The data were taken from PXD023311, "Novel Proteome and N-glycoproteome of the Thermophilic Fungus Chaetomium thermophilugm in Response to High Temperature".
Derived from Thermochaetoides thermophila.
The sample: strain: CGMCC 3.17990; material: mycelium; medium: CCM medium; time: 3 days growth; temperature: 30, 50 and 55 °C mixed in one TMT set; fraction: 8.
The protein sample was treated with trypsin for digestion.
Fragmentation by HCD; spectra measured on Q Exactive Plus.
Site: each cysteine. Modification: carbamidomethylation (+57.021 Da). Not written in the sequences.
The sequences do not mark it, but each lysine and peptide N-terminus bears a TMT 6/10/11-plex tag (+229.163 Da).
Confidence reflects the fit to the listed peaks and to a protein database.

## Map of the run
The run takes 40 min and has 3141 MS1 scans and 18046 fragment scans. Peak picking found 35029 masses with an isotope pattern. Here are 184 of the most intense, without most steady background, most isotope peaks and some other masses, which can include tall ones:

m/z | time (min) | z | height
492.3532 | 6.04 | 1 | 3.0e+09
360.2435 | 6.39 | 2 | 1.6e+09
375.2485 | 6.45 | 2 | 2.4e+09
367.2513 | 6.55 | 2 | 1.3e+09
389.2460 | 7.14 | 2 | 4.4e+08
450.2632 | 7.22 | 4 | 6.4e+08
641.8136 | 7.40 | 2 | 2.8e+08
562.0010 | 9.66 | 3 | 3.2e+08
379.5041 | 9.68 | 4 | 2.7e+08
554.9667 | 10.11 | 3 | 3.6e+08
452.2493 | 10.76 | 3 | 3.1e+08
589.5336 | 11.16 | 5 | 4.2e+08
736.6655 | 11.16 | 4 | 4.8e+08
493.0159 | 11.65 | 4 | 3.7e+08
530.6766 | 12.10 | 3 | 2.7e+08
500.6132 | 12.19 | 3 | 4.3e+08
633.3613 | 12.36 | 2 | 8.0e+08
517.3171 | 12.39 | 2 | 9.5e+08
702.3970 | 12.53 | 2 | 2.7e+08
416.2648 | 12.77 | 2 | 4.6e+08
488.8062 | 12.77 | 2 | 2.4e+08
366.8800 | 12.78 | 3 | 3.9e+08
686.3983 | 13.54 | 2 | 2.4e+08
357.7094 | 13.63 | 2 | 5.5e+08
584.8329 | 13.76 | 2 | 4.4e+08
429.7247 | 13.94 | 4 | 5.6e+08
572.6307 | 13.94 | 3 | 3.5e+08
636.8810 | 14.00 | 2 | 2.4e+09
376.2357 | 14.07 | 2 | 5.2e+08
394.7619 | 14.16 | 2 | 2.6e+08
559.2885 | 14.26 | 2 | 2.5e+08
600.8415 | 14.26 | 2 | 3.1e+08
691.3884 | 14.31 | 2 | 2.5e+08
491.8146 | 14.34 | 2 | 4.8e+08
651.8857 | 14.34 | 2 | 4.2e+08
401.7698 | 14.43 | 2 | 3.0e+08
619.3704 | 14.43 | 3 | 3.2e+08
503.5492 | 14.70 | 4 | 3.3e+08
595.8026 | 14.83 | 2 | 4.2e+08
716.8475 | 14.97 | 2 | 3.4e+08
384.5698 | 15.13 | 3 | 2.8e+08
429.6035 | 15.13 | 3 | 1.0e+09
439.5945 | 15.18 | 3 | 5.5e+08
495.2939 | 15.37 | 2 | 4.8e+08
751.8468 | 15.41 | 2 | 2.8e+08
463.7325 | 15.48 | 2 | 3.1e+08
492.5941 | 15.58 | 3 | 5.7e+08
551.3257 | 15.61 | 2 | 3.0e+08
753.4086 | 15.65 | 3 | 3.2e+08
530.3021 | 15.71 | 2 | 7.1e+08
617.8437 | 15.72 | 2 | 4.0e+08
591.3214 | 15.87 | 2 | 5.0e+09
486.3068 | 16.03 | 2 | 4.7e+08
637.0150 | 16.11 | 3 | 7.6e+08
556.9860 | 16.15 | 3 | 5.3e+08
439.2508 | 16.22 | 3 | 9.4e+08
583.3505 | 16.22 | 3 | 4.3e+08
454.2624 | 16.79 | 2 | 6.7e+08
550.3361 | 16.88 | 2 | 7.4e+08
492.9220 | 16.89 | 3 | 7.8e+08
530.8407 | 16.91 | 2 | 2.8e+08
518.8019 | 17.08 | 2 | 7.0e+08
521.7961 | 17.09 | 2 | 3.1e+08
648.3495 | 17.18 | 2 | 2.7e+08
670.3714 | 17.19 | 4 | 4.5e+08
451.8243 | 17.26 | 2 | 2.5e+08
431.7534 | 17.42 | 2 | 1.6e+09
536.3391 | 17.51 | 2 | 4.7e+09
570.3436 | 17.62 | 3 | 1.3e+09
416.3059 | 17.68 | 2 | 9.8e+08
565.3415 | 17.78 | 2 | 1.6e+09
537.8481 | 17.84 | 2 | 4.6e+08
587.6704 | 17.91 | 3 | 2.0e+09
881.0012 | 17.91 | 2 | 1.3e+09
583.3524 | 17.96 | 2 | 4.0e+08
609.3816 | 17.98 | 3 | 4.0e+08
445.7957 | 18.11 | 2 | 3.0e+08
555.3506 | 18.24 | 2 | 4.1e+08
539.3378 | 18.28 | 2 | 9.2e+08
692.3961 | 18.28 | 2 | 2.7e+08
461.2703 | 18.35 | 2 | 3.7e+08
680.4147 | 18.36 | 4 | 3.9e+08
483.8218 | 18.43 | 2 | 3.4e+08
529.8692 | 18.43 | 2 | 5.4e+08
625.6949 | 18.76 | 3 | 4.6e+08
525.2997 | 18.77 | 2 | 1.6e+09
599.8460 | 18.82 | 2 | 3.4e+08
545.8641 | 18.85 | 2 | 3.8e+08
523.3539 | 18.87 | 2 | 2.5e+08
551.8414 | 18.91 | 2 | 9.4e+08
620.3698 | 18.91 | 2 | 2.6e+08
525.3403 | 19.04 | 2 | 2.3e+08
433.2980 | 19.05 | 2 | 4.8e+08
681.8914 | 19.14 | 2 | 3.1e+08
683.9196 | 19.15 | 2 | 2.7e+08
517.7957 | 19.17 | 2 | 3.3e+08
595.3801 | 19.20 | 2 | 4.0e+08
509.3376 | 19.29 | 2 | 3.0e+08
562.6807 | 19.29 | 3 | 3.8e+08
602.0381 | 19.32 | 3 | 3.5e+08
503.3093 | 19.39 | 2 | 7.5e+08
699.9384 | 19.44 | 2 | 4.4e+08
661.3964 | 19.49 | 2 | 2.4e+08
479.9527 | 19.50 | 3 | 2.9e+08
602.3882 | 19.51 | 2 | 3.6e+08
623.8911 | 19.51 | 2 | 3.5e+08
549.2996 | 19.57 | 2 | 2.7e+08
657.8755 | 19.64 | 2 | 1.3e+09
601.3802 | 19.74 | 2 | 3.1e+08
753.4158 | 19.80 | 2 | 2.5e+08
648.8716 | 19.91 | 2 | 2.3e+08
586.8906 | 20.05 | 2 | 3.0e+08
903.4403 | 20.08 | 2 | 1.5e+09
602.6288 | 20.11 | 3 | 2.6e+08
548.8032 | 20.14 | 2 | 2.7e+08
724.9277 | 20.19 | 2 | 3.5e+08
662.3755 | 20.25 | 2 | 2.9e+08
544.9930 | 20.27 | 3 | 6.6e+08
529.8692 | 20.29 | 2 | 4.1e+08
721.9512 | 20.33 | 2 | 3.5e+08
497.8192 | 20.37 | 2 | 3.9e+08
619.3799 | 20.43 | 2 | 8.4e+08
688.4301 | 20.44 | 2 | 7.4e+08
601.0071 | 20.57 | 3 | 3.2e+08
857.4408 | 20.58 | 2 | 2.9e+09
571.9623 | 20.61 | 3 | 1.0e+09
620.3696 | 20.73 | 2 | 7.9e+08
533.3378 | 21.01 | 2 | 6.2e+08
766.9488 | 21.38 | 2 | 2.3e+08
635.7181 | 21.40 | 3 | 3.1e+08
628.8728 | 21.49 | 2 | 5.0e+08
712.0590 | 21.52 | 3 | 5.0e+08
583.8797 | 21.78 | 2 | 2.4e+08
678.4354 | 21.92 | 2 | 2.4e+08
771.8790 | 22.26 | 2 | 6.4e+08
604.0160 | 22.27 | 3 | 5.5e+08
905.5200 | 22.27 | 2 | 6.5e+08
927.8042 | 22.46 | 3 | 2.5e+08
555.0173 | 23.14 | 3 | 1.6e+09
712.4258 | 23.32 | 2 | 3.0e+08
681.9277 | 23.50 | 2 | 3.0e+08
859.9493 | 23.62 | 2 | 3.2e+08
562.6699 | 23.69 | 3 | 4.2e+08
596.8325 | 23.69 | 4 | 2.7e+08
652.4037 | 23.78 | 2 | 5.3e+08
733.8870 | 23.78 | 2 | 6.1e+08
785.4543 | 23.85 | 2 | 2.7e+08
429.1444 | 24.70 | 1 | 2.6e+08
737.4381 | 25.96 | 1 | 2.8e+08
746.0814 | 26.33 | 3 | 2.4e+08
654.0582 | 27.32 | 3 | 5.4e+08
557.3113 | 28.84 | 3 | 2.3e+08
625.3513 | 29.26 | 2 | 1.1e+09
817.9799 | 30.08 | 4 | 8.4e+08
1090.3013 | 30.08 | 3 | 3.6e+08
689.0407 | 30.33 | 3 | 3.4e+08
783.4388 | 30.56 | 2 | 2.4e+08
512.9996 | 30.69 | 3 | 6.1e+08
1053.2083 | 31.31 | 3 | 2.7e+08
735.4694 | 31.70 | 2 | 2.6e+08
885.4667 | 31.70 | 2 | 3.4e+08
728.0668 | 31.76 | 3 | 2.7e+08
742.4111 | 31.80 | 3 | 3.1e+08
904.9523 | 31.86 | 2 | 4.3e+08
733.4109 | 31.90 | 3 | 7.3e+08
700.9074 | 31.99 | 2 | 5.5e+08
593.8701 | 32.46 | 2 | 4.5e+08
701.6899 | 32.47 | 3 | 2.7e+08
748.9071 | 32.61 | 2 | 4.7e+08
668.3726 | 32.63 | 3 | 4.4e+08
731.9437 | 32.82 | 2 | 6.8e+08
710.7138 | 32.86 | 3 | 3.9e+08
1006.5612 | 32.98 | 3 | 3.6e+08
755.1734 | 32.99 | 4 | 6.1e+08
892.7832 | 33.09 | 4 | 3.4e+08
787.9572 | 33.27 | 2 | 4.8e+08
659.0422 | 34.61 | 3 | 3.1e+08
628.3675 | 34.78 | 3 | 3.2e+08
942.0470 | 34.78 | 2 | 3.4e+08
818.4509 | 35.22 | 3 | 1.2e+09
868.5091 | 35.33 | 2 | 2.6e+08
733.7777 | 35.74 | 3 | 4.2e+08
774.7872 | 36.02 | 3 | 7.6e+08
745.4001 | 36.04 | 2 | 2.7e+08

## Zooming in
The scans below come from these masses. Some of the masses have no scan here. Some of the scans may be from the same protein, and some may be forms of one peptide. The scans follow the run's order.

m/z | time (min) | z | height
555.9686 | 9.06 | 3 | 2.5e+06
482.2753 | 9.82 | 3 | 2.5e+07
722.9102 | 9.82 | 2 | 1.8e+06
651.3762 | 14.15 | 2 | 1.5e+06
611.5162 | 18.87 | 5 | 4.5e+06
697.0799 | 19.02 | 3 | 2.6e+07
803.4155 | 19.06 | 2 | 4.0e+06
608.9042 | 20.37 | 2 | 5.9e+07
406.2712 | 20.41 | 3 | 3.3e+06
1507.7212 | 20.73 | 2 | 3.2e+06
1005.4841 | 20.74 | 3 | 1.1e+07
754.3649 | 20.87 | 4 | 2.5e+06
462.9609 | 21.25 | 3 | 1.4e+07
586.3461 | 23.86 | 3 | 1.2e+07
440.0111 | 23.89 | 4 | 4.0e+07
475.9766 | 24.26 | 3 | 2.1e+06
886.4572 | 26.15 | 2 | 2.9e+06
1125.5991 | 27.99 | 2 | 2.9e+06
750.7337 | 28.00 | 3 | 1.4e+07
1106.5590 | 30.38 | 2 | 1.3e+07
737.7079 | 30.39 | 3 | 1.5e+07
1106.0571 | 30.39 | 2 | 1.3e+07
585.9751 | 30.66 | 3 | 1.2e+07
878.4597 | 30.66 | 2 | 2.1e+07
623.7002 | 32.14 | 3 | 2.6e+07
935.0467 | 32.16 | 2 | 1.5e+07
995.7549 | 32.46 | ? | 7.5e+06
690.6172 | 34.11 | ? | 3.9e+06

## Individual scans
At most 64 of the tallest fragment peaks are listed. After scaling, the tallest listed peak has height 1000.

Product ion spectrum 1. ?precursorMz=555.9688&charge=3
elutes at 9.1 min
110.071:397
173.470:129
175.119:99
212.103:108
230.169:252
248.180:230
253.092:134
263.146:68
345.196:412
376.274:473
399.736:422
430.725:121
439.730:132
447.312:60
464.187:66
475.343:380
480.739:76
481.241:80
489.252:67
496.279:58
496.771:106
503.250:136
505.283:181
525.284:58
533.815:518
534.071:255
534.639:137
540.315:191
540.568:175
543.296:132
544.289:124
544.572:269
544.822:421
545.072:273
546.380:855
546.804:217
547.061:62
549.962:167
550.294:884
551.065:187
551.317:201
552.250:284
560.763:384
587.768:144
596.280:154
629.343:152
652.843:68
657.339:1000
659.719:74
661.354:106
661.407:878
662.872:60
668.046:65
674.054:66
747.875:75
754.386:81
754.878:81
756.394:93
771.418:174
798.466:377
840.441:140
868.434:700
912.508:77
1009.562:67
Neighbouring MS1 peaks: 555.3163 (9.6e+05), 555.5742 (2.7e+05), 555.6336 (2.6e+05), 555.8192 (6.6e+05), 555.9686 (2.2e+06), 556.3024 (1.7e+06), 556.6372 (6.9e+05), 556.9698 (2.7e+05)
What each peak is: 110.071 is immonium H | 212.103 is int(NP) | 230.169 is cleaved tag | 253.092 is int(HD) | 345.196 is b1 | 376.274 is y1 | 399.736 is y5²⁺ | 464.187 is int(PNHD) | 475.343 is y2 | 496.279 is y7-H2O²⁺ | 496.771 is y7-NH3²⁺ | 503.250 is b7²⁺ | 505.283 is y7²⁺ | 525.284 is b3-H2O | 543.296 is b3 | 546.380 is y3 | 549.962 is prec-H2O³⁺ | 550.294 is prec-NH3³⁺ | 552.250 is b8-NH3²⁺ | 560.763 is b8²⁺ | 587.768 is b9-NH3²⁺ | 596.280 is b9²⁺ | 629.343 is a4 | 652.843 is y10-NH3²⁺ | 657.339 is b4 | 661.354 is y10²⁺ | 661.407 is y4 | 754.386 is b5 | 798.466 is y5 | 840.441 is a6 | 868.434 is b6 | 912.508 is y6 | 1009.562 is y7
Suggested sequence: DPTNPNHDAVK
Estimated confidence: 99%
Source protein: RNA polymerase II subunit A C-terminal domain phosphatase (CTHT_0049250, G0SB84, Chaetomium thermophilum)

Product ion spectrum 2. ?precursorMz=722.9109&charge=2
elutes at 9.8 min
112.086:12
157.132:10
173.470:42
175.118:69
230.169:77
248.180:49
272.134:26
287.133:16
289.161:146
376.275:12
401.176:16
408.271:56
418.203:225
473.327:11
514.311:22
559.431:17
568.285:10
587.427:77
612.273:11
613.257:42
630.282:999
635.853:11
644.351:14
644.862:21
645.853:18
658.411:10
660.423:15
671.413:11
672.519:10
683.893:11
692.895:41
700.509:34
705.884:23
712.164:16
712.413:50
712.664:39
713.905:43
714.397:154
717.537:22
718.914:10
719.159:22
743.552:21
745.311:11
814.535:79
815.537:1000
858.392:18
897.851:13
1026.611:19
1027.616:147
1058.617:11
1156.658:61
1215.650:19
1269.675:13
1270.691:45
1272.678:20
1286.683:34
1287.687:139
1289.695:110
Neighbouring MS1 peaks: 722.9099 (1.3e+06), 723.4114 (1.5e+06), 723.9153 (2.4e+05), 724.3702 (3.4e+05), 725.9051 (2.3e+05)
What each peak is: 112.086 is immonium R-NH3 | 175.118 is y1 | 230.169 is cleaved tag | 272.134 is y2-NH3 | 289.161 is y2 | 401.176 is y3-NH3 | 418.203 is y3 | 514.311 is b5²⁺ | 559.431 is a1 | 587.427 is b1 | 612.273 is y5-H2O | 613.257 is y5-NH3 | 630.282 is y5 | 635.853 is b7²⁺ | 672.519 is a2 | 700.509 is b2 | 713.905 is prec-H2O²⁺ | 714.397 is prec-NH3²⁺ | 745.311 is y6 | 815.537 is b3 | 858.392 is y7 | 1027.616 is b5 | 1156.658 is b6 | 1270.691 is b7
Suggested sequence: KIDPDENR
Estimated confidence: 99%
Source protein: V-type proton ATPase subunit a (CTHT_0006730, G0RYH7, Chaetomium thermophilum)

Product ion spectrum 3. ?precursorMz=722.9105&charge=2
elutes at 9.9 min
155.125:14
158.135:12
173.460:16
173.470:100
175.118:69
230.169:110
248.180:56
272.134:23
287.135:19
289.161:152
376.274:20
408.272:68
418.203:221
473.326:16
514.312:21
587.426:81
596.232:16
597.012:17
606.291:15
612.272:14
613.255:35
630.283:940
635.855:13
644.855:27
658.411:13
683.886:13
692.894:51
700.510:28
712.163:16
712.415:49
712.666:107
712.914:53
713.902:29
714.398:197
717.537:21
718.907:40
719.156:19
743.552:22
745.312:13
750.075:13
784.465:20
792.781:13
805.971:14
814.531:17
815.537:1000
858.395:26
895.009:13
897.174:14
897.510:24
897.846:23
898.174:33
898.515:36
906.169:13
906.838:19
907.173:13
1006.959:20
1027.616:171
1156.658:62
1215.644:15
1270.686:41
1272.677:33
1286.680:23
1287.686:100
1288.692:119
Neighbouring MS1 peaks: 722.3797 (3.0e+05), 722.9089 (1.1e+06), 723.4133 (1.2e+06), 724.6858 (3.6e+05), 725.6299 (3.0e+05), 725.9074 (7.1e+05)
Same precursor as scan 2 and at about the same time. Shared peaks include that scan's b6, b7²⁺, y1, y2, y3, y5, y6 and y7.
What each peak is: 175.118 is y1 | 230.169 is cleaved tag | 272.134 is y2-NH3 | 289.161 is y2 | 418.203 is y3 | 514.312 is b5²⁺ | 587.426 is b1 | 612.272 is y5-H2O | 613.255 is y5-NH3 | 630.283 is y5 | 635.855 is b7²⁺ | 700.510 is b2 | 713.902 is prec-H2O²⁺ | 714.398 is prec-NH3²⁺ | 745.312 is y6 | 815.537 is b3 | 858.395 is y7 | 1027.616 is b5 | 1156.658 is b6
Suggested sequence: KIDPDENR
Estimated confidence: 99%
Source protein: V-type proton ATPase subunit a (CTHT_0006730, G0RYH7, Chaetomium thermophilum)

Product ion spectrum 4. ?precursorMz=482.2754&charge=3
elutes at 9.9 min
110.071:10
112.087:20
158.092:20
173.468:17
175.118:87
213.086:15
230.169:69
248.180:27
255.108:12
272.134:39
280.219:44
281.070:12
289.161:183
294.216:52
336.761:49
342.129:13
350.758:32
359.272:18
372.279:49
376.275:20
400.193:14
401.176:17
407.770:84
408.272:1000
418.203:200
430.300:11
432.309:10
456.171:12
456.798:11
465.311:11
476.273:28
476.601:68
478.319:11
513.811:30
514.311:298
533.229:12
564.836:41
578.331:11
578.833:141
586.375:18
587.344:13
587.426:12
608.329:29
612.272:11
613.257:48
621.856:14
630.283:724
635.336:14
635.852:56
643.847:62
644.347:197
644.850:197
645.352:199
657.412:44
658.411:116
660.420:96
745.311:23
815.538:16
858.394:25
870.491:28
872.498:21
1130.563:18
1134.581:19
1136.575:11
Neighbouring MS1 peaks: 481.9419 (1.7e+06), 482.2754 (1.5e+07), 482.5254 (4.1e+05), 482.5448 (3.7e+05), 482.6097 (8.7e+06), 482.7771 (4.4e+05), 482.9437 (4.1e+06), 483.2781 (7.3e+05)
Same neutral mass as scan 3, at another charge and at about the same time. Recurring here: that scan's b5²⁺, b7²⁺, y1, y2, y3, y5, y6 and y7.
What each peak is: 112.087 is immonium R-NH3 | 158.092 is y1-NH3 | 175.118 is y1 | 213.086 is int(DP) | 230.169 is cleaved tag | 272.134 is y2-NH3 | 289.161 is y2 | 294.216 is b1²⁺ | 342.129 is int(PDE) | 350.758 is b2²⁺ | 400.193 is y3-H2O | 401.176 is y3-NH3 | 408.272 is b3²⁺ | 418.203 is y3 | 456.171 is int(PDEN) | 456.798 is b4²⁺ | 476.273 is prec-H2O³⁺ | 476.601 is prec-NH3³⁺ | 514.311 is b5²⁺ | 533.229 is y4 | 578.833 is b6²⁺ | 587.426 is b1 | 612.272 is y5-H2O | 613.257 is y5-NH3 | 630.283 is y5 | 635.852 is b7²⁺ | 745.311 is y6 | 815.538 is b3 | 858.394 is y7
Suggested sequence: KIDPDENR
Estimated confidence: 99%
Source protein: V-type proton ATPase subunit a (CTHT_0006730, G0RYH7, Chaetomium thermophilum)

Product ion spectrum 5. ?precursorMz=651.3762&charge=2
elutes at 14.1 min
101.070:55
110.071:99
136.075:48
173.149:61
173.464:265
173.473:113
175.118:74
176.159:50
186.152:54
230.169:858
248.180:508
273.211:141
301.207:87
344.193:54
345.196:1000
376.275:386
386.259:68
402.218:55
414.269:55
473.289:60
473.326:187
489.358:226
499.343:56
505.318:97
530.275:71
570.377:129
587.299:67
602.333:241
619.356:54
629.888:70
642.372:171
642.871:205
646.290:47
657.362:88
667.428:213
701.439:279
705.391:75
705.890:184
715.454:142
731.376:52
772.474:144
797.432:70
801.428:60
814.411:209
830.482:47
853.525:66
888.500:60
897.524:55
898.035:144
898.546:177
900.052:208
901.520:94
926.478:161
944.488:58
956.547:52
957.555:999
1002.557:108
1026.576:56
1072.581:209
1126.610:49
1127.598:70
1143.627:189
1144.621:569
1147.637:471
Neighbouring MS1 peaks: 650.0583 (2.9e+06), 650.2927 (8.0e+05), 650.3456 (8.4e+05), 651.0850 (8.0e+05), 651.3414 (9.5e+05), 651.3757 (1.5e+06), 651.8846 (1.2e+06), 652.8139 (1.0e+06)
What each peak is: 101.070 is immonium Q | 230.169 is cleaved tag | 345.196 is b1 | 376.275 is y1 | 402.218 is b2 | 505.318 is y2 | 530.275 is b3 | 587.299 is b4 | 642.372 is prec-H2O²⁺ | 642.871 is prec-H2O²⁺+i | 715.454 is y4 | 772.474 is y5 | 797.432 is b6 | 926.478 is b7 | 957.555 is y7
Suggested sequence: N(deam)GQGPLEK
Estimated confidence: 99%
Source protein: Chitin synthase (CTHT_0062640, G0SE66, Chaetomium thermophilum)

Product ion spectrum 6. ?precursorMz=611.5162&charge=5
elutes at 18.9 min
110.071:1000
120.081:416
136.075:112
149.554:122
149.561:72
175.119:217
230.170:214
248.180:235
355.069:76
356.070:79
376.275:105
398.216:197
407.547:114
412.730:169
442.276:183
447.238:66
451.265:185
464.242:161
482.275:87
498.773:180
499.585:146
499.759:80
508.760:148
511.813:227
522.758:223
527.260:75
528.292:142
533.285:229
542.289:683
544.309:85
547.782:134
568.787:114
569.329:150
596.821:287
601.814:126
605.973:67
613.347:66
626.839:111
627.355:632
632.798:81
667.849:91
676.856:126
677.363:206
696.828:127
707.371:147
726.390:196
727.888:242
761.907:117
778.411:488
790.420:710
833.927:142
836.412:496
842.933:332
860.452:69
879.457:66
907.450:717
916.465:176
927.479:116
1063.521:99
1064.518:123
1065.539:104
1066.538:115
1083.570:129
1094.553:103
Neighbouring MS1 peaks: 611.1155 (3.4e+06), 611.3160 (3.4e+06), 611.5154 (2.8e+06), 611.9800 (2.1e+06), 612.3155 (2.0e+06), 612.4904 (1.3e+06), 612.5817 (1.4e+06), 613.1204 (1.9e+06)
What each peak is: none
Suggested sequence: no peptide assigned
A peptide near this m/z would explain some peaks: QWYEAHYGQPLGR (3+, m/z 611.98): 175.119 is y1 | 442.276 is y4 | 544.309 is b2 | 627.355 is y6 | 707.371 is b3 | 790.420 is y7 | 836.412 is b4 | 907.450 is b5 | 927.479 is y8

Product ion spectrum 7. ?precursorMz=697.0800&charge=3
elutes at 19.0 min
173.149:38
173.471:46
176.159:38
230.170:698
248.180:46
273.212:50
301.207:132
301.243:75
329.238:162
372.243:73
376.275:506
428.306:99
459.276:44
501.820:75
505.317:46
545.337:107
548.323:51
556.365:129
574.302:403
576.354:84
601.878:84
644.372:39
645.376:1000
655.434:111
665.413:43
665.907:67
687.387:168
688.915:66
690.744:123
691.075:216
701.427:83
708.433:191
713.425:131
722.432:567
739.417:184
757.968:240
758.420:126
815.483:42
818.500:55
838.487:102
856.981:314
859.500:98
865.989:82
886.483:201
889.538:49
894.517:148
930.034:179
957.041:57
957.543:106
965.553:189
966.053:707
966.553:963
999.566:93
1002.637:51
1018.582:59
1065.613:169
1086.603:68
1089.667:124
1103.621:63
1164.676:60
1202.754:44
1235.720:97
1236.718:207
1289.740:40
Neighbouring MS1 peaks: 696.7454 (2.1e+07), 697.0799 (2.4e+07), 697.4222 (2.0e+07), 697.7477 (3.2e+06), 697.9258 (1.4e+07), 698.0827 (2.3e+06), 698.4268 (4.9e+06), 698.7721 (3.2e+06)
What each peak is: 230.170 is cleaved tag | 273.212 is a1 | 301.207 is b1 | 372.243 is b2 | 376.275 is y1 | 459.276 is b3 | 501.820 is y5²⁺ | 545.337 is y6²⁺ | 548.323 is y3 | 574.302 is b4 | 601.878 is y7²⁺ | 645.376 is y4 | 655.434 is int(LSKP) | 665.907 is y8²⁺ | 687.387 is b5 | 690.744 is prec-H2O³⁺ | 691.075 is prec-NH3³⁺ | 701.427 is y9²⁺ | 713.425 is b10-H2O²⁺ | 722.432 is b10²⁺ | 757.968 is y10²⁺ | 758.420 is b6 | 815.483 is y11²⁺ | 856.981 is b13²⁺ | 886.483 is b7 | 894.517 is y13²⁺ | 999.566 is b8 | 1002.637 is y5 | 1086.603 is b9 | 1089.667 is y6 | 1202.754 is y7
Suggested sequence: AASDLAQLSKPGDK at M+1
Estimated confidence: 99%
Source protein: Presequence protease, mitochondrial (CTHT_0066280, G0SGG8, Chaetomium thermophilum)

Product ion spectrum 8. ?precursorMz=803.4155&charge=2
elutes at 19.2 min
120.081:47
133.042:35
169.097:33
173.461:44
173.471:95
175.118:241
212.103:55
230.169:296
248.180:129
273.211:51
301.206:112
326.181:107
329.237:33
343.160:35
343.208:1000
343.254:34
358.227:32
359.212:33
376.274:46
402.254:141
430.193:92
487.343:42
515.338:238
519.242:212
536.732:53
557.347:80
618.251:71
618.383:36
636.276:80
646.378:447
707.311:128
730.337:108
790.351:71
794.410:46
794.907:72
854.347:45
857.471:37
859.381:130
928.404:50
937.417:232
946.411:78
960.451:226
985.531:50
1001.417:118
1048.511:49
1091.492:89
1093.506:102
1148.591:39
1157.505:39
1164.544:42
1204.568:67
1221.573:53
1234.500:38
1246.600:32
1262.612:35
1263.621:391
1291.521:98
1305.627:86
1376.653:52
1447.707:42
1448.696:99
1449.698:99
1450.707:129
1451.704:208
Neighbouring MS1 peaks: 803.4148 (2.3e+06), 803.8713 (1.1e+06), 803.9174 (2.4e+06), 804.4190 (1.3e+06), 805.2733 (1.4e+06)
What each peak is: 169.097 is int(PA) | 175.118 is y1 | 212.103 is int(PN) | 230.169 is cleaved tag | 273.211 is a1 | 301.206 is b1 | 326.181 is y3-NH3 | 343.208 is y3 | 402.254 is b2 | 487.343 is a3 | 515.338 is b3 | 618.251 is int(PNQYD) | 618.383 is a4 | 646.378 is b4 | 794.410 is prec-H2O²⁺ | 794.907 is prec-NH3²⁺ | 857.471 is b6 | 960.451 is y8 | 985.531 is b7 | 1091.492 is y9 | 1148.591 is b8 | 1204.568 is y10 | 1246.600 is b9-NH3 | 1263.621 is b9 | 1305.627 is y11
Suggested sequence: ATLMPNQYDPAR
Estimated confidence: 99%
Source protein: SET domain-containing protein (CTHT_0055420, G0SC03, Chaetomium thermophilum)

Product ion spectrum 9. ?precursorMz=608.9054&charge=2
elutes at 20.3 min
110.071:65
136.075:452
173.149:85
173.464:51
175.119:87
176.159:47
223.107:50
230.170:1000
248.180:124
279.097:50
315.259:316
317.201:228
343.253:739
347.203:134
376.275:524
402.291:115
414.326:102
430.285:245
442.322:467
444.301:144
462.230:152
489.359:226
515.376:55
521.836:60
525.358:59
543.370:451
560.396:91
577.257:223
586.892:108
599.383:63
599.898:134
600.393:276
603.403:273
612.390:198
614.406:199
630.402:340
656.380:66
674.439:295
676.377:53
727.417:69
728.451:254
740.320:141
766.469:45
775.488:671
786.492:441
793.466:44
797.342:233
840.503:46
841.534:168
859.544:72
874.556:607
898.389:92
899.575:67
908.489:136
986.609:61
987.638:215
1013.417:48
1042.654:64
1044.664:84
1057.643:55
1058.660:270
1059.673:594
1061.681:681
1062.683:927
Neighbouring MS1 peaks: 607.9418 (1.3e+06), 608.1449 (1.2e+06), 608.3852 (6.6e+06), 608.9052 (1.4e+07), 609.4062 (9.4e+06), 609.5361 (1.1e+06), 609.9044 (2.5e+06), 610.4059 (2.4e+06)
What each peak is: 230.170 is cleaved tag | 315.259 is a1 | 343.253 is b1 | 376.275 is y1 | 414.326 is a2 | 442.322 is b2 | 489.359 is y2 | 515.376 is a3 | 525.358 is b3-H2O | 543.370 is b3 | 599.898 is prec-H2O²⁺ | 600.393 is prec-NH3²⁺ | 603.403 is y3 | 614.406 is b4 | 674.439 is y4 | 728.451 is b5 | 775.488 is y5 | 841.534 is b6 | 874.556 is y6
Suggested sequence: LVTANLK
Estimated confidence: 99%
Source protein: Ribosomal protein S8-like protein (CTHT_0055170, G0SBX8, Chaetomium thermophilum)
Looks chimeric with: SLPEALK (2+, m/z 608.39): 430.285 is b2 | 560.396 is y3 | 656.380 is b4 | 727.417 is b5 | 786.492 is y5 | 840.503 is b6 | 899.575 is y6

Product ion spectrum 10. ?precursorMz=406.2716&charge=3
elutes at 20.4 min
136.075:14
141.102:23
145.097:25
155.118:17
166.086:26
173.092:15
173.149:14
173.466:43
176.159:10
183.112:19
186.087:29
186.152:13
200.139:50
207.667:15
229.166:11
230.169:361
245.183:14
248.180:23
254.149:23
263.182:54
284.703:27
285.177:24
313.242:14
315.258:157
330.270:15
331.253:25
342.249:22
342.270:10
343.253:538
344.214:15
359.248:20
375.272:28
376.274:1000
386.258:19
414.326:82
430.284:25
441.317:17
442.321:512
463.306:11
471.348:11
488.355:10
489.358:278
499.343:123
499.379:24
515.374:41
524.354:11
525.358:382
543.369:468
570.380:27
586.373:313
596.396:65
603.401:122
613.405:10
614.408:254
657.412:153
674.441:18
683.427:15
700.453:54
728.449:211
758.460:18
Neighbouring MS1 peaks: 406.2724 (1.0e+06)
The same neutral mass as scan 9, in a different charge state and at about the same time. Recurring here: scan 9's b2, b3, b4, b5, y1, y2, y3 and y4.
What each peak is: 145.097 is int(TA-CO) | 173.092 is int(TA) | 186.087 is int(AN) | 230.169 is cleaved tag | 245.183 is y2²⁺ | 315.258 is a1 | 343.253 is b1 | 359.248 is y1-NH3 | 376.274 is y1 | 414.326 is a2 | 442.321 is b2 | 471.348 is y2-H2O | 489.358 is y2 | 515.374 is a3 | 525.358 is b3-H2O | 543.369 is b3 | 586.373 is y3-NH3 | 596.396 is b4-H2O | 603.401 is y3 | 614.408 is b4 | 657.412 is y4-NH3 | 674.441 is y4 | 700.453 is a5 | 728.449 is b5 | 758.460 is y5-NH3
Suggested sequence: LVTANLK
Estimated confidence: 98%
Source protein: Ribosomal protein S8-like protein (CTHT_0055170, G0SBX8, Chaetomium thermophilum)

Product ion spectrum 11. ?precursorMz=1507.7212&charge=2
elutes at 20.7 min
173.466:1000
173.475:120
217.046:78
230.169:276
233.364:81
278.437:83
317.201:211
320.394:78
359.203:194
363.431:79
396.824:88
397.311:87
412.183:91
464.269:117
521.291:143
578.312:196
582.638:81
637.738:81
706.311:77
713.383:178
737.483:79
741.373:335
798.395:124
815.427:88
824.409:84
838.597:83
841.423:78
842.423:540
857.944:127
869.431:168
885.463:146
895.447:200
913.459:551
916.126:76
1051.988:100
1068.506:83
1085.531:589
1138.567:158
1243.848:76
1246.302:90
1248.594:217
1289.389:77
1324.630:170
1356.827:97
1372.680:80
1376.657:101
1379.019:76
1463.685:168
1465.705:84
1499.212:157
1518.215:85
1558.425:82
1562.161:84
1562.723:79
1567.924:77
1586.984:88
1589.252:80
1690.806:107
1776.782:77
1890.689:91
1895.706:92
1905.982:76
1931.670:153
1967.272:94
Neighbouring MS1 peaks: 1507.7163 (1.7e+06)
What each peak is: 230.169 is cleaved tag | 317.201 is b1 | 359.203 is y3 | 412.183 is int(PQAD) | 464.269 is b2 | 521.291 is b3 | 578.312 is b4 | 713.383 is a5 | 741.373 is b5 | 824.409 is b6-H2O | 842.423 is b6 | 885.463 is a7 | 895.447 is b7-H2O | 913.459 is b7 | 1068.506 is y10-NH3 | 1085.531 is y10 | 1138.567 is b9 | 1248.594 is y11 | 1324.630 is b11 | 1376.657 is y12 | 1463.685 is y13 | 1499.212 is prec-NH3²⁺ | 1690.806 is y15
Suggested sequence: SFGGYTAPQADNLSQYPQSGTQQPSR
Estimated confidence: 99%
Source protein: RNA polymerase II degradation factor 1 (CTHT_0035110, G0S6P4, Chaetomium thermophilum)

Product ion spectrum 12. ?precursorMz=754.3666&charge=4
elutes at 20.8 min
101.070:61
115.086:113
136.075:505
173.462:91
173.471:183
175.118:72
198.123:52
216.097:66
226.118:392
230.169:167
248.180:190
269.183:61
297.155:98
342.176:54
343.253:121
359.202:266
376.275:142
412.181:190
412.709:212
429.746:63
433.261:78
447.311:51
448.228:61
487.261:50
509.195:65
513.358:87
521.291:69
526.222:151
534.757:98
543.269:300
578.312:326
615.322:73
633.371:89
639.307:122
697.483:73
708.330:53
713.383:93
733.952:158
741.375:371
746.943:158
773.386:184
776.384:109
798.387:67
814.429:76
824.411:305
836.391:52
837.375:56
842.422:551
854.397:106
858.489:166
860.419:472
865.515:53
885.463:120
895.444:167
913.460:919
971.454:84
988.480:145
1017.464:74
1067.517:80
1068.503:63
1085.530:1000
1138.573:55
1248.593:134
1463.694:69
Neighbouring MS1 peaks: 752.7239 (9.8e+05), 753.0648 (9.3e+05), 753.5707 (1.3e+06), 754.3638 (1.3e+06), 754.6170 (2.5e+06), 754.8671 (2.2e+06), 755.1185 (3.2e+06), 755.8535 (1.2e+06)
The same neutral mass as scan 11, in a different charge state and at about the same time. Recurring here: that scan's b5, b6, b7, b9, y3, y10, y11 and y13.
What each peak is: 101.070 is immonium Q | 136.075 is immonium Y | 175.118 is y1 | 198.123 is int(PQ-CO) | 216.097 is int(SQ) | 226.118 is int(PQ) | 230.169 is cleaved tag | 297.155 is int(APQ) | 342.176 is y3-NH3 | 359.202 is y3 | 412.181 is int(PQAD) | 487.261 is y4 | 521.291 is b3 | 526.222 is int(PQADN) | 534.757 is y10-NH3²⁺ | 543.269 is y10²⁺ | 578.312 is b4 | 615.322 is y5 | 639.307 is int(PQADNL) | 713.383 is a5 | 741.375 is b5 | 773.386 is y7 | 814.429 is a6 | 824.411 is b6-H2O | 842.422 is b6 | 860.419 is y8 | 885.463 is a7 | 895.444 is b7-H2O | 913.460 is b7 | 971.454 is y9-NH3 | 988.480 is y9 | 1067.517 is y10-H2O | 1068.503 is y10-NH3 | 1085.530 is y10 | 1138.573 is b9 | 1248.593 is y11 | 1463.694 is y13
Suggested sequence: SFGGYTAPQADNLSQYPQSGTQQPSR
Estimated confidence: 99%
Source protein: RNA polymerase II degradation factor 1 (CTHT_0035110, G0S6P4, Chaetomium thermophilum)

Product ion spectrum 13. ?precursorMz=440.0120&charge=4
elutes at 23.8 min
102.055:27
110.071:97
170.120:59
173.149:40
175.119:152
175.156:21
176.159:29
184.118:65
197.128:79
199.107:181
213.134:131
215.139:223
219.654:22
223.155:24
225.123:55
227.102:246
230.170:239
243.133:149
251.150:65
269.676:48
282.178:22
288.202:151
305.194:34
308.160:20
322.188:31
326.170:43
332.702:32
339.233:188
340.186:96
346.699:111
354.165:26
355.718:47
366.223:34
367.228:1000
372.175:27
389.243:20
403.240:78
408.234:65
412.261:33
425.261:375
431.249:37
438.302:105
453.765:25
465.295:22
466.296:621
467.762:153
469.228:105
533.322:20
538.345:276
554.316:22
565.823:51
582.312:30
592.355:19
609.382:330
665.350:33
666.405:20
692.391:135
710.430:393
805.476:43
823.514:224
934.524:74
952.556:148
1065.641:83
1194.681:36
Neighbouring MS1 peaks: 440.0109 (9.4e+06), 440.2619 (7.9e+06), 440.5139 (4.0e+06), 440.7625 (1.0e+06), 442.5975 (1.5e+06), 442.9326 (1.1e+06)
What each peak is: 102.055 is immonium E | 110.071 is immonium H | 175.119 is y1 | 184.118 is b1²⁺ | 197.128 is int(VP) | 199.107 is int(PE-CO) | 213.134 is y3²⁺ | 215.139 is int(LT) | 223.155 is int(LH-CO) | 225.123 is int(EL-H2O) | 227.102 is int(PE) | 230.170 is cleaved tag | 243.133 is int(EL) | 251.150 is int(LH) | 269.676 is y4²⁺ | 282.178 is b3²⁺ | 288.202 is y2 | 305.194 is y5²⁺ | 308.160 is int(VPE-H2O) | 322.188 is int(ALH) | 326.170 is int(VPE) | 339.233 is a1 | 340.186 is int(PEL) | 346.699 is b4²⁺ | 354.165 is int(ELE-H2O) | 355.718 is y6²⁺ | 367.228 is b1 | 372.175 is int(ELE) | 403.240 is b5²⁺ | 408.234 is y3-NH3 | 412.261 is y7²⁺ | 425.261 is y3 | 431.249 is y11³⁺ | 438.302 is a2 | 466.296 is b2 | 467.762 is b6²⁺ | 469.228 is int(PELE) | 533.322 is y9²⁺ | 538.345 is y4 | 565.823 is b8-H2O²⁺ | 582.312 is int(PELEL) | 592.355 is y5-NH3 | 609.382 is y5 | 692.391 is b4 | 710.430 is y6 | 805.476 is b5 | 823.514 is y7 | 934.524 is b6 | 952.556 is y8 | 1065.641 is y9 | 1194.681 is y10
Suggested sequence: HVPELELTALHLR
Estimated confidence: 99%
Source protein: Presequence protease, mitochondrial (CTHT_0066280, G0SGG8, Chaetomium thermophilum)

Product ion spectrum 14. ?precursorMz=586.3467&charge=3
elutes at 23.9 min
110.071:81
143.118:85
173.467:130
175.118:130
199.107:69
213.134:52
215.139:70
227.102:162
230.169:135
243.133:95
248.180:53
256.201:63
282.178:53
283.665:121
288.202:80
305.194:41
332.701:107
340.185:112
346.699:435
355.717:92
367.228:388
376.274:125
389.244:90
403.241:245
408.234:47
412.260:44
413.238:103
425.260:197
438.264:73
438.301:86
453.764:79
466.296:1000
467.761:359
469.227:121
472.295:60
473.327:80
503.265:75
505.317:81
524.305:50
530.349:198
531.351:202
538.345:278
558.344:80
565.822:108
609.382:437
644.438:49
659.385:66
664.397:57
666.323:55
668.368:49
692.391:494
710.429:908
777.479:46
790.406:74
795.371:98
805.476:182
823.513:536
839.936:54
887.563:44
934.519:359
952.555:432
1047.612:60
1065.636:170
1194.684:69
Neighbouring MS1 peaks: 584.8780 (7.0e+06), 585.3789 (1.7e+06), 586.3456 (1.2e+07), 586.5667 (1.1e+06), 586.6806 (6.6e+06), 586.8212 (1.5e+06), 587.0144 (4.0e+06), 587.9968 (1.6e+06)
The same neutral mass as scan 13, in a different charge state and at about the same time. The peaks in common include scan 13's y5²⁺, y6, y6²⁺, y7, y7²⁺, y8, y9 and y10.
What each peak is: 110.071 is immonium H | 175.118 is y1 | 199.107 is int(PE-CO) | 213.134 is y3²⁺ | 215.139 is int(LT) | 227.102 is int(PE) | 230.169 is cleaved tag | 243.133 is int(EL) | 282.178 is b3²⁺ | 288.202 is y2 | 305.194 is y5²⁺ | 340.185 is int(PEL) | 346.699 is b4²⁺ | 355.717 is y6²⁺ | 367.228 is b1 | 403.241 is b5²⁺ | 408.234 is y3-NH3 | 412.260 is y7²⁺ | 425.260 is y3 | 438.301 is a2 | 466.296 is b2 | 467.761 is b6²⁺ | 469.227 is int(PELE) | 524.305 is b7²⁺ | 538.345 is y4 | 565.822 is b8-H2O²⁺ | 609.382 is y5 | 664.397 is a4 | 692.391 is b4 | 710.429 is y6 | 777.479 is a5 | 805.476 is b5 | 823.513 is y7 | 934.519 is b6 | 952.555 is y8 | 1065.636 is y9 | 1194.684 is y10
Suggested sequence: HVPELELTALHLR
Estimated confidence: 99%
Source protein: Presequence protease, mitochondrial (CTHT_0066280, G0SGG8, Chaetomium thermophilum)

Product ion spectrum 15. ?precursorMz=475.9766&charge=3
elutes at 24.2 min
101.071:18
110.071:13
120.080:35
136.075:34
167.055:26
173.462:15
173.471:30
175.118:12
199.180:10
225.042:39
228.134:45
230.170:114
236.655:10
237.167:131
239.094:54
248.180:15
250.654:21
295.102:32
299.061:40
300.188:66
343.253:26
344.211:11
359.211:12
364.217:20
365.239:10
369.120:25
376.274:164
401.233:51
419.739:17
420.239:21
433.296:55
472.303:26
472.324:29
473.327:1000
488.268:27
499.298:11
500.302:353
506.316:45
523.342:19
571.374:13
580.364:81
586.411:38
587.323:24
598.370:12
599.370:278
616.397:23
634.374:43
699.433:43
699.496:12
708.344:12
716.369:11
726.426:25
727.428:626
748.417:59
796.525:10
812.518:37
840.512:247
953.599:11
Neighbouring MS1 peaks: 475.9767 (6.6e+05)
What each peak is: 101.071 is immonium Q | 228.134 is int(VQ) | 230.170 is cleaved tag | 237.167 is y2²⁺ | 344.211 is b1 | 376.274 is y1 | 401.233 is b2 | 472.303 is a3 | 473.327 is y2 | 500.302 is b3 | 571.374 is a4 | 586.411 is y3 | 599.370 is b4 | 699.433 is a5 | 699.496 is y4 | 727.428 is b5 | 812.518 is a6 | 840.512 is b6 | 953.599 is b7
Suggested sequence: NGVVQLIPK
Estimated confidence: 99%
Source protein: Chitin synthase (CTHT_0062640, G0SE66, Chaetomium thermophilum)

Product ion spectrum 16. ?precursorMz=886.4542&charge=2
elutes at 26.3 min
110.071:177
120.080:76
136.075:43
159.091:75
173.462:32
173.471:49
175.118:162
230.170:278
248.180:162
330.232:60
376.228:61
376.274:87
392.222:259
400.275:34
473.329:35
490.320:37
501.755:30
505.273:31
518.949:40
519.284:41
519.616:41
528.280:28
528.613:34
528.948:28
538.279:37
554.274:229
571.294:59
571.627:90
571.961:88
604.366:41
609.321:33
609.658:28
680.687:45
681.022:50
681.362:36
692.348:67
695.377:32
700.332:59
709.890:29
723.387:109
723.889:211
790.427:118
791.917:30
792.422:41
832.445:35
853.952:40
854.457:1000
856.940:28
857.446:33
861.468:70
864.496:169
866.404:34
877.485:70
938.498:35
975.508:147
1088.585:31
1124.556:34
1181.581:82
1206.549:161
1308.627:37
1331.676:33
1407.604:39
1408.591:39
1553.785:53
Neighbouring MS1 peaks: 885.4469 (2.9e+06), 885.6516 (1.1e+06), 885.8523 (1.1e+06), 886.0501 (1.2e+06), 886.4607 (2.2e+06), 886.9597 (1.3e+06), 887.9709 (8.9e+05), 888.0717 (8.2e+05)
What each peak is: 120.080 is immonium F | 175.118 is y1 | 230.170 is cleaved tag | 400.275 is b2 | 473.329 is a3 | 554.274 is y10-NH3²⁺ | 854.457 is prec-CH4SO²⁺ | 938.498 is y8 | 1124.556 is y10
Suggested sequence: GLTM(ox)GESLFLSTDR
Estimated confidence: 90%
Source protein: Ribosomal protein S8-like protein (CTHT_0055170, G0SBX8, Chaetomium thermophilum)

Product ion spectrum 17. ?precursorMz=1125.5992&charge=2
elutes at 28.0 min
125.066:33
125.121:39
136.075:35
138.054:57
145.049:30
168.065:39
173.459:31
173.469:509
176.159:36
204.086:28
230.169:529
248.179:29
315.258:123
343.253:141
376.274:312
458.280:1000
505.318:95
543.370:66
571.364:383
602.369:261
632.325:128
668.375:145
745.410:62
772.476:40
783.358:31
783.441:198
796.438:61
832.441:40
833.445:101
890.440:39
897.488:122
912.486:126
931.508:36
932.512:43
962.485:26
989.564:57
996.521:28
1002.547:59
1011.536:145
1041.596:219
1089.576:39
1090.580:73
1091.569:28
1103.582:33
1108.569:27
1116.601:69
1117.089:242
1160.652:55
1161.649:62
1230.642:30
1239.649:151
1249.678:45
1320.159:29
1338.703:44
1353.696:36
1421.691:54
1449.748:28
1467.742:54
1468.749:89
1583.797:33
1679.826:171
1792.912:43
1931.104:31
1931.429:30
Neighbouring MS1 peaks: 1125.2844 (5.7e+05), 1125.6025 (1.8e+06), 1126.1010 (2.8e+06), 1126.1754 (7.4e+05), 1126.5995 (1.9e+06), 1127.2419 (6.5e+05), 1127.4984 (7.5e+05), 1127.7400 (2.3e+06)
What each peak is: 136.075 is immonium Y | 230.169 is cleaved tag | 315.258 is a1 | 343.253 is b1 | 376.274 is y1 | 458.280 is b2 | 505.318 is y2 | 543.370 is a3 | 571.364 is b3 | 668.375 is y3 | 783.441 is b5 | 796.438 is y4 | 897.488 is y5 | 912.486 is b6 | 1011.536 is y6 | 1108.569 is b8-H2O | 1116.601 is prec-H2O²⁺ | 1117.089 is prec-NH3²⁺ | 1239.649 is b9 | 1338.703 is y9 | 1353.696 is b10 | 1449.748 is y10-H2O | 1467.742 is y10 | 1468.749 is y10+i | 1679.826 is y12 | 1792.912 is y13
Suggested sequence: IDLPDEVDLNTQYEK
Estimated confidence: 99%
Source protein: Chitin synthase (CTHT_0062640, G0SE66, Chaetomium thermophilum)

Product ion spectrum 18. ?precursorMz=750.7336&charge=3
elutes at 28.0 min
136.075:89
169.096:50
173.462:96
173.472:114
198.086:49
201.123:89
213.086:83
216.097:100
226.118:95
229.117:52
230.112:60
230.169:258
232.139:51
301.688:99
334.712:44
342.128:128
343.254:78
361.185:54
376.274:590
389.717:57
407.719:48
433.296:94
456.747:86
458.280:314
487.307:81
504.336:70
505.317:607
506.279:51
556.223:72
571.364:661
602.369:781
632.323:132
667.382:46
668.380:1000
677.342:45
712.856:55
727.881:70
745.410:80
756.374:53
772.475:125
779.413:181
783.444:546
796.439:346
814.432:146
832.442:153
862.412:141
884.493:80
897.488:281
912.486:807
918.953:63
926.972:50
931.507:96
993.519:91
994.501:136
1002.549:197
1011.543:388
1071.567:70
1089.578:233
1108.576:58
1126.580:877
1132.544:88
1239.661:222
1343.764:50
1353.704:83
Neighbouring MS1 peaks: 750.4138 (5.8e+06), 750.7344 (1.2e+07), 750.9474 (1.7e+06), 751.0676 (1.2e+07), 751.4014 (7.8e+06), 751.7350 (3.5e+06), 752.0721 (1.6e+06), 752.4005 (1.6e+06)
The same neutral mass as scan 17, at another charge and at about the same time. Shared peaks include scan 17's b6, b9, b10, y1, y2, y3, y4 and y5.
What each peak is: 136.075 is immonium Y | 198.086 is int(NT-H2O) | 201.123 is int(DL-CO) | 213.086 is int(PD) | 216.097 is int(NT) | 229.117 is int(DL) | 230.112 is int(TQ) | 230.169 is cleaved tag | 342.128 is int(PDE) | 343.254 is b1 | 376.274 is y1 | 389.717 is y4-H2O²⁺ | 458.280 is b2 | 487.307 is y2-H2O | 505.317 is y2 | 556.223 is int(PDEVD) | 571.364 is b3 | 668.380 is y3 | 779.413 is y4-NH3 | 783.444 is b5 | 796.439 is y4 | 884.493 is a6 | 897.488 is y5 | 912.486 is b6 | 993.519 is y6-H2O | 994.501 is y6-NH3 | 1108.576 is b8-H2O | 1126.580 is b8 | 1239.661 is b9 | 1353.704 is b10
Suggested sequence: IDLPDEVDLNTQYEK
Estimated confidence: 99%
Source protein: Chitin synthase (CTHT_0062640, G0SE66, Chaetomium thermophilum)

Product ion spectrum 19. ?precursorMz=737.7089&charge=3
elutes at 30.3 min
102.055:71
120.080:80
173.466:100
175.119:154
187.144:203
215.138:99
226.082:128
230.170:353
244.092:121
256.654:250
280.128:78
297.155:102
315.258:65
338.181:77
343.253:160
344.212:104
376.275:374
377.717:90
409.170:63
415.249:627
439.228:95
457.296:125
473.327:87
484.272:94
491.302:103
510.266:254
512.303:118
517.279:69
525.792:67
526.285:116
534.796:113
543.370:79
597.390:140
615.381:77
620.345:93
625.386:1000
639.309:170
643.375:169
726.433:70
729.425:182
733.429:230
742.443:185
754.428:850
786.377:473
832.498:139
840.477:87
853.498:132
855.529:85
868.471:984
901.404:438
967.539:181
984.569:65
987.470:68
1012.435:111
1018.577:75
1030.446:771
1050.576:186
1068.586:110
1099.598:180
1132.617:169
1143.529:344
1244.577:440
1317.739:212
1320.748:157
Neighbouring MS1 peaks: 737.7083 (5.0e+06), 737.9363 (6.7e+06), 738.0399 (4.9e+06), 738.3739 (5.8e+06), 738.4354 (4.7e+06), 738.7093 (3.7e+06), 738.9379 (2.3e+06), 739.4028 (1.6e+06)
What each peak is: 102.055 is immonium E | 120.080 is immonium F | 175.119 is y1 | 187.144 is int(TI-CO) | 215.138 is int(TI) | 226.082 is int(EN-H2O) | 230.170 is cleaved tag | 244.092 is int(EN) | 338.181 is y2 | 344.212 is b1 | 415.249 is b2 | 439.228 is y3 | 510.266 is y4 | 512.303 is b3 | 597.390 is a4 | 625.386 is b4 | 639.309 is y5 | 726.433 is a5 | 754.428 is b5 | 786.377 is y6 | 840.477 is a6 | 868.471 is b6 | 901.404 is y7 | 967.539 is b7 | 1012.435 is y8-H2O | 1030.446 is y8 | 1050.576 is b8-H2O | 1068.586 is b8 | 1143.529 is y9 | 1244.577 is y10
Suggested sequence: NAPIENVTIEDFEATYR
Estimated confidence: 99%
Source protein: Ketoreductase domain-containing protein (CTHT_0063500, G0SEE9, Chaetomium thermophilum)
Looks chimeric with: LNWVLEDK (2+, m/z 737.94): 376.275 is y1 | 457.296 is b2 | 491.302 is y2 | 620.345 is y3 | 643.375 is b3 | 733.429 is y4 | 742.443 is b4 | 832.498 is y5 | 855.529 is b5 | 984.569 is b6 | 1018.577 is y6 | 1099.598 is b7 | 1132.617 is y7

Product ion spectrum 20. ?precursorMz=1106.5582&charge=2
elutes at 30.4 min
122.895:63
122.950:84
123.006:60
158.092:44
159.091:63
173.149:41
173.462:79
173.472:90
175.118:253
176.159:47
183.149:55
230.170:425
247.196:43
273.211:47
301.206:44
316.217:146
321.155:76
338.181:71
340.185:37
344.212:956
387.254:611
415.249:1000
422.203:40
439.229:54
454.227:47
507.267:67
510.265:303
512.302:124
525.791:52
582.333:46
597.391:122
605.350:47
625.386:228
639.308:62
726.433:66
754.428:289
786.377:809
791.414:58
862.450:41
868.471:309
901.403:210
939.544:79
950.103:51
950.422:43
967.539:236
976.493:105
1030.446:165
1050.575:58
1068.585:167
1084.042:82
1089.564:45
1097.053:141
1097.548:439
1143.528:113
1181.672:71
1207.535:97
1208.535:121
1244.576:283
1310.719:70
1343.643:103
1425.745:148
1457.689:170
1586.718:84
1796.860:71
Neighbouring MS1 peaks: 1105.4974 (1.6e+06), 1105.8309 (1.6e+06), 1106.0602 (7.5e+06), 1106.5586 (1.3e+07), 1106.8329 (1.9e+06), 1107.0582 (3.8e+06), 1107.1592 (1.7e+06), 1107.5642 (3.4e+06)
What each peak is: 158.092 is y1-NH3 | 175.118 is y1 | 230.170 is cleaved tag | 316.217 is a1 | 321.155 is y2-NH3 | 338.181 is y2 | 340.185 is int(PIE) | 344.212 is b1 | 387.254 is a2 | 415.249 is b2 | 422.203 is y3-NH3 | 439.229 is y3 | 454.227 is int(PIEN) | 510.265 is y4 | 512.302 is b3 | 597.391 is a4 | 625.386 is b4 | 639.308 is y5 | 726.433 is a5 | 754.428 is b5 | 786.377 is y6 | 868.471 is b6 | 901.403 is y7 | 939.544 is a7 | 967.539 is b7 | 1030.446 is y8 | 1050.575 is b8-H2O | 1068.585 is b8 | 1097.053 is prec-H2O²⁺ | 1097.548 is prec-NH3²⁺ | 1143.528 is y9 | 1181.672 is b9 | 1244.576 is y10 | 1310.719 is b10 | 1343.643 is y11 | 1425.745 is b11 | 1457.689 is y12 | 1586.718 is y13 | 1796.860 is y15
Suggested sequence: NAPIENVTIEDFEATYR at M+1
Estimated confidence: 99%
Source protein: Ketoreductase domain-containing protein (CTHT_0063500, G0SEE9, Chaetomium thermophilum)

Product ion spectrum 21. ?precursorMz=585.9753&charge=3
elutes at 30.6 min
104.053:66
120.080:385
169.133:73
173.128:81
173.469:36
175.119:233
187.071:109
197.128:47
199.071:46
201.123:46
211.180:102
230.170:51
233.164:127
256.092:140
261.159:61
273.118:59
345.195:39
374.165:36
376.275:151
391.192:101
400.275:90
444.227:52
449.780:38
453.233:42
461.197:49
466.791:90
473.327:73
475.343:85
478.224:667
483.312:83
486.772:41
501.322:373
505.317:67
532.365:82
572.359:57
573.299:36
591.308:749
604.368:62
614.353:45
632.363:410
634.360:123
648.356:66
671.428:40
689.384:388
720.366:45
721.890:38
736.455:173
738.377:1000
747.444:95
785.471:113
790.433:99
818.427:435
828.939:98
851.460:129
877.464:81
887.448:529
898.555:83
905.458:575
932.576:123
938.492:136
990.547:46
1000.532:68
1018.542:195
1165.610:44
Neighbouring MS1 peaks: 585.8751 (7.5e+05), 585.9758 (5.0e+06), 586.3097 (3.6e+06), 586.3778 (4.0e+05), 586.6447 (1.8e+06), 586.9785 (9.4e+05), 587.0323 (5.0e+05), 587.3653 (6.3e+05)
Against scan 16, this peptide measures about 15.99 Da lighter. Shared peaks include that scan's b2, y1 and y8.
What each peak is: 104.053 is immonium M | 120.080 is immonium F | 173.128 is int(SL-CO) | 175.119 is y1 | 187.071 is int(GE) | 201.123 is int(SL) | 230.170 is cleaved tag | 233.164 is int(LF-CO) | 261.159 is int(LF) | 273.118 is y2-NH3 | 374.165 is y3-NH3 | 391.192 is y3 | 400.275 is b2 | 461.197 is y4-NH3 | 473.327 is a3 | 478.224 is y4 | 483.312 is b3-H2O | 501.322 is b3 | 573.299 is y5-H2O | 591.308 is y5 | 604.368 is a4 | 614.353 is b4-H2O | 632.363 is b4 | 689.384 is b5 | 720.366 is y6-H2O | 738.377 is y6 | 790.433 is a6 | 818.427 is b6 | 851.460 is y7 | 877.464 is a7 | 887.448 is b7-H2O | 905.458 is b7 | 938.492 is y8 | 990.547 is a8 | 1000.532 is b8-H2O | 1018.542 is b8 | 1165.610 is b9
Suggested sequence: GLTMGESLFLSTDR
Estimated confidence: 99%
Source protein: Ribosomal protein S8-like protein (CTHT_0055170, G0SBX8, Chaetomium thermophilum)

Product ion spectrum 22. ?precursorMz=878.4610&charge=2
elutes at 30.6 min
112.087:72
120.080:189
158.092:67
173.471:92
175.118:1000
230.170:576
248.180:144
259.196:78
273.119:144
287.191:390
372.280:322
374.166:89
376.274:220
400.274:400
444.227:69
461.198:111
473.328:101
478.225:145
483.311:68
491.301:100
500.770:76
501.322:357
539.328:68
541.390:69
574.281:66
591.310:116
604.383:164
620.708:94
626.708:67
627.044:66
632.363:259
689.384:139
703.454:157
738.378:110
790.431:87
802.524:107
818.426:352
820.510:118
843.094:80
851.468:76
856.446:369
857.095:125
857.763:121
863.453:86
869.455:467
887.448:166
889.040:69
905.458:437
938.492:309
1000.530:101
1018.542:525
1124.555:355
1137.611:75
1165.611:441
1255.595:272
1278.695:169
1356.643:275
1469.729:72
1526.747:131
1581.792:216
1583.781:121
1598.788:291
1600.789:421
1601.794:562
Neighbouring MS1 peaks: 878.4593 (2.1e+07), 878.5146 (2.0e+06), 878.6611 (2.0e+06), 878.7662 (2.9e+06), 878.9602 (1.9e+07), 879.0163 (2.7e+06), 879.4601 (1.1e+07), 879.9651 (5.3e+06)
Same neutral mass as scan 21, in a different charge state and at about the same time. Shared peaks include scan 21's b8, b9, y1, y4, y5, y6, y7 and y8.
What each peak is: 112.087 is immonium R-NH3 | 120.080 is immonium F | 158.092 is y1-NH3 | 175.118 is y1 | 230.170 is cleaved tag | 259.196 is a1 | 273.119 is y2-NH3 | 287.191 is b1 | 372.280 is a2 | 374.166 is y3-NH3 | 400.274 is b2 | 461.198 is y4-NH3 | 473.328 is a3 | 478.225 is y4 | 483.311 is b3-H2O | 501.322 is b3 | 574.281 is y5-NH3 | 591.310 is y5 | 632.363 is b4 | 689.384 is b5 | 738.378 is y6 | 790.431 is a6 | 818.426 is b6 | 851.468 is y7 | 869.455 is prec-H2O²⁺ | 887.448 is b7-H2O | 905.458 is b7 | 938.492 is y8 | 1000.530 is b8-H2O | 1018.542 is b8 | 1124.555 is y10 | 1137.611 is a9 | 1165.611 is b9 | 1255.595 is y11 | 1278.695 is b10 | 1356.643 is y12 | 1469.729 is y13 | 1581.792 is b13
Suggested sequence: GLTMGESLFLSTDR
Estimated confidence: 99%
Source protein: Ribosomal protein S8-like protein (CTHT_0055170, G0SBX8, Chaetomium thermophilum)

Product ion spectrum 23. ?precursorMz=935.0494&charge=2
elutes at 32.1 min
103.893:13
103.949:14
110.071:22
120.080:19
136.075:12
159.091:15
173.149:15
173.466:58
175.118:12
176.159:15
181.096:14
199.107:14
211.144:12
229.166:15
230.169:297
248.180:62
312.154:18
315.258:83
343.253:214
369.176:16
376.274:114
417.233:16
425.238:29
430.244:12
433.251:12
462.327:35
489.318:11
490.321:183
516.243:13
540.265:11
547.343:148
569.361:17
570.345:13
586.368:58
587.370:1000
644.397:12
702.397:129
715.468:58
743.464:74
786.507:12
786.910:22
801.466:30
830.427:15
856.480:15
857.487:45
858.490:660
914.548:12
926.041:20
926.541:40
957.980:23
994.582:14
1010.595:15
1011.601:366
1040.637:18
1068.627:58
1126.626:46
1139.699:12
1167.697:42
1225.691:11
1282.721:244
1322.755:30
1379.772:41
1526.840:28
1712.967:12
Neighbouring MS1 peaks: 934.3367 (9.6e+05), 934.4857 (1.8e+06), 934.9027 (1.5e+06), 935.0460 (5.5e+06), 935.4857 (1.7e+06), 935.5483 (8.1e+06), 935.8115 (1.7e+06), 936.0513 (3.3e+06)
What each peak is: 120.080 is immonium F | 211.144 is int(PL) | 230.169 is cleaved tag | 312.154 is int(PVD) | 315.258 is a1 | 343.253 is b1 | 369.176 is int(GPVD) | 376.274 is y1 | 425.238 is int(VDPL) | 462.327 is a2 | 490.321 is b2 | 547.343 is b3 | 569.361 is y3-H2O | 570.345 is y3-NH3 | 587.370 is y3 | 644.397 is b4 | 702.397 is y4 | 715.468 is a5 | 743.464 is b5 | 801.466 is y5 | 858.490 is b6 | 914.548 is y6 | 926.041 is prec-H2O²⁺ | 926.541 is prec-H2O²⁺+i | 994.582 is y7-NH3 | 1011.601 is y7 | 1040.637 is a8 | 1068.627 is b8 | 1126.626 is y8 | 1139.699 is a9 | 1167.697 is b9 | 1225.691 is y9 | 1282.721 is b10 | 1322.755 is y10 | 1379.772 is b11 | 1526.840 is y12
Suggested sequence: LFGPVDPLVDPNK
Estimated confidence: 99%
Source protein: Presequence protease, mitochondrial (CTHT_0066280, G0SGG8, Chaetomium thermophilum)

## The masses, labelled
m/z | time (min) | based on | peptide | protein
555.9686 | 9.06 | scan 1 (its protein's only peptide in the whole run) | DPTNPNHDAVK | RNA polymerase II subunit A C-terminal domain phosphatase (G0SB84) (rests on one peptide)
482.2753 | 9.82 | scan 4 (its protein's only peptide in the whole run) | KIDPDENR | V-type proton ATPase subunit a (G0RYH7) (rests on one peptide)
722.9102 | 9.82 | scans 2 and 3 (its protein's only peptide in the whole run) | KIDPDENR | V-type proton ATPase subunit a (G0RYH7) (rests on one peptide)
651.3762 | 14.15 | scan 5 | N(deam)GQGPLEK | Chitin synthase (G0SE66)
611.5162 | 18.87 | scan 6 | unlabelled | -
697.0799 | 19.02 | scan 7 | AASDLAQLSKPGDK at M+1 | Presequence protease, mitochondrial (G0SGG8)
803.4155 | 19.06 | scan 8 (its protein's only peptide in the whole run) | ATLMPNQYDPAR | SET domain-containing protein (G0SC03) (rests on one peptide)
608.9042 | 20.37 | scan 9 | LVTANLK | Ribosomal protein S8-like protein (G0SBX8)
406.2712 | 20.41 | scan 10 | LVTANLK | Ribosomal protein S8-like protein (G0SBX8)
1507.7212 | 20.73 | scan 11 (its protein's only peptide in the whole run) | SFGGYTAPQADNLSQYPQSGTQQPSR | RNA polymerase II degradation factor 1 (G0S6P4) (rests on one peptide)
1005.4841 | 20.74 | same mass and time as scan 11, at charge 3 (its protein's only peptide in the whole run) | SFGGYTAPQADNLSQYPQSGTQQPSR | RNA polymerase II degradation factor 1 (G0S6P4) (rests on one peptide)
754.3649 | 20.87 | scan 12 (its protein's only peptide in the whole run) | SFGGYTAPQADNLSQYPQSGTQQPSR | RNA polymerase II degradation factor 1 (G0S6P4) (rests on one peptide)
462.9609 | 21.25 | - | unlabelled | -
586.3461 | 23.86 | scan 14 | HVPELELTALHLR | Presequence protease, mitochondrial (G0SGG8)
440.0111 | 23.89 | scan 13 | HVPELELTALHLR | Presequence protease, mitochondrial (G0SGG8)
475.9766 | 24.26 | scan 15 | NGVVQLIPK | Chitin synthase (G0SE66)
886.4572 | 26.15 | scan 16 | GLTM(ox)GESLFLSTDR | Ribosomal protein S8-like protein (G0SBX8)
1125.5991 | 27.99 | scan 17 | IDLPDEVDLNTQYEK | Chitin synthase (G0SE66)
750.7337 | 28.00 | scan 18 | IDLPDEVDLNTQYEK | Chitin synthase (G0SE66)
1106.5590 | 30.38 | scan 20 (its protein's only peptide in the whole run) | NAPIENVTIEDFEATYR at M+1 | Ketoreductase domain-containing protein (G0SEE9) (rests on one peptide)
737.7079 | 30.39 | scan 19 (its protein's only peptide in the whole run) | NAPIENVTIEDFEATYR | Ketoreductase domain-containing protein (G0SEE9) (rests on one peptide)
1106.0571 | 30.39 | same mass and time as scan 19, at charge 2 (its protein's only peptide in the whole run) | NAPIENVTIEDFEATYR | Ketoreductase domain-containing protein (G0SEE9) (rests on one peptide)
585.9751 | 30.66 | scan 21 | GLTMGESLFLSTDR | Ribosomal protein S8-like protein (G0SBX8)
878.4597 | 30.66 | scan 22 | GLTMGESLFLSTDR | Ribosomal protein S8-like protein (G0SBX8)
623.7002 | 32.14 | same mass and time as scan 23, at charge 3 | LFGPVDPLVDPNK | Presequence protease, mitochondrial (G0SGG8)
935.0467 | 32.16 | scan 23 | LFGPVDPLVDPNK | Presequence protease, mitochondrial (G0SGG8)
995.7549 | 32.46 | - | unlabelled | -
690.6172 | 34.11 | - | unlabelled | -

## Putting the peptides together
- Scans 5, 15, 17 and 18: 3 peptides of Chitin synthase (CTHT_0062640, G0SE66, Chaetomium thermophilum). These scans cover residues 318-326, 457-464 and 765-779 of its 890 residues.
- Scans 7, 13, 14 and 23: 3 peptides of Presequence protease, mitochondrial (CTHT_0066280, G0SGG8, Chaetomium thermophilum). These scans cover residues 12-25, 36-48 and 297-309 of its 1011 residues.
- Scans 9, 10, 16, 21 and 22: 2 peptides of Ribosomal protein S8-like protein (CTHT_0055170, G0SBX8, Chaetomium thermophilum). These scans cover residues 104-110 and 126-139 of its 161 residues.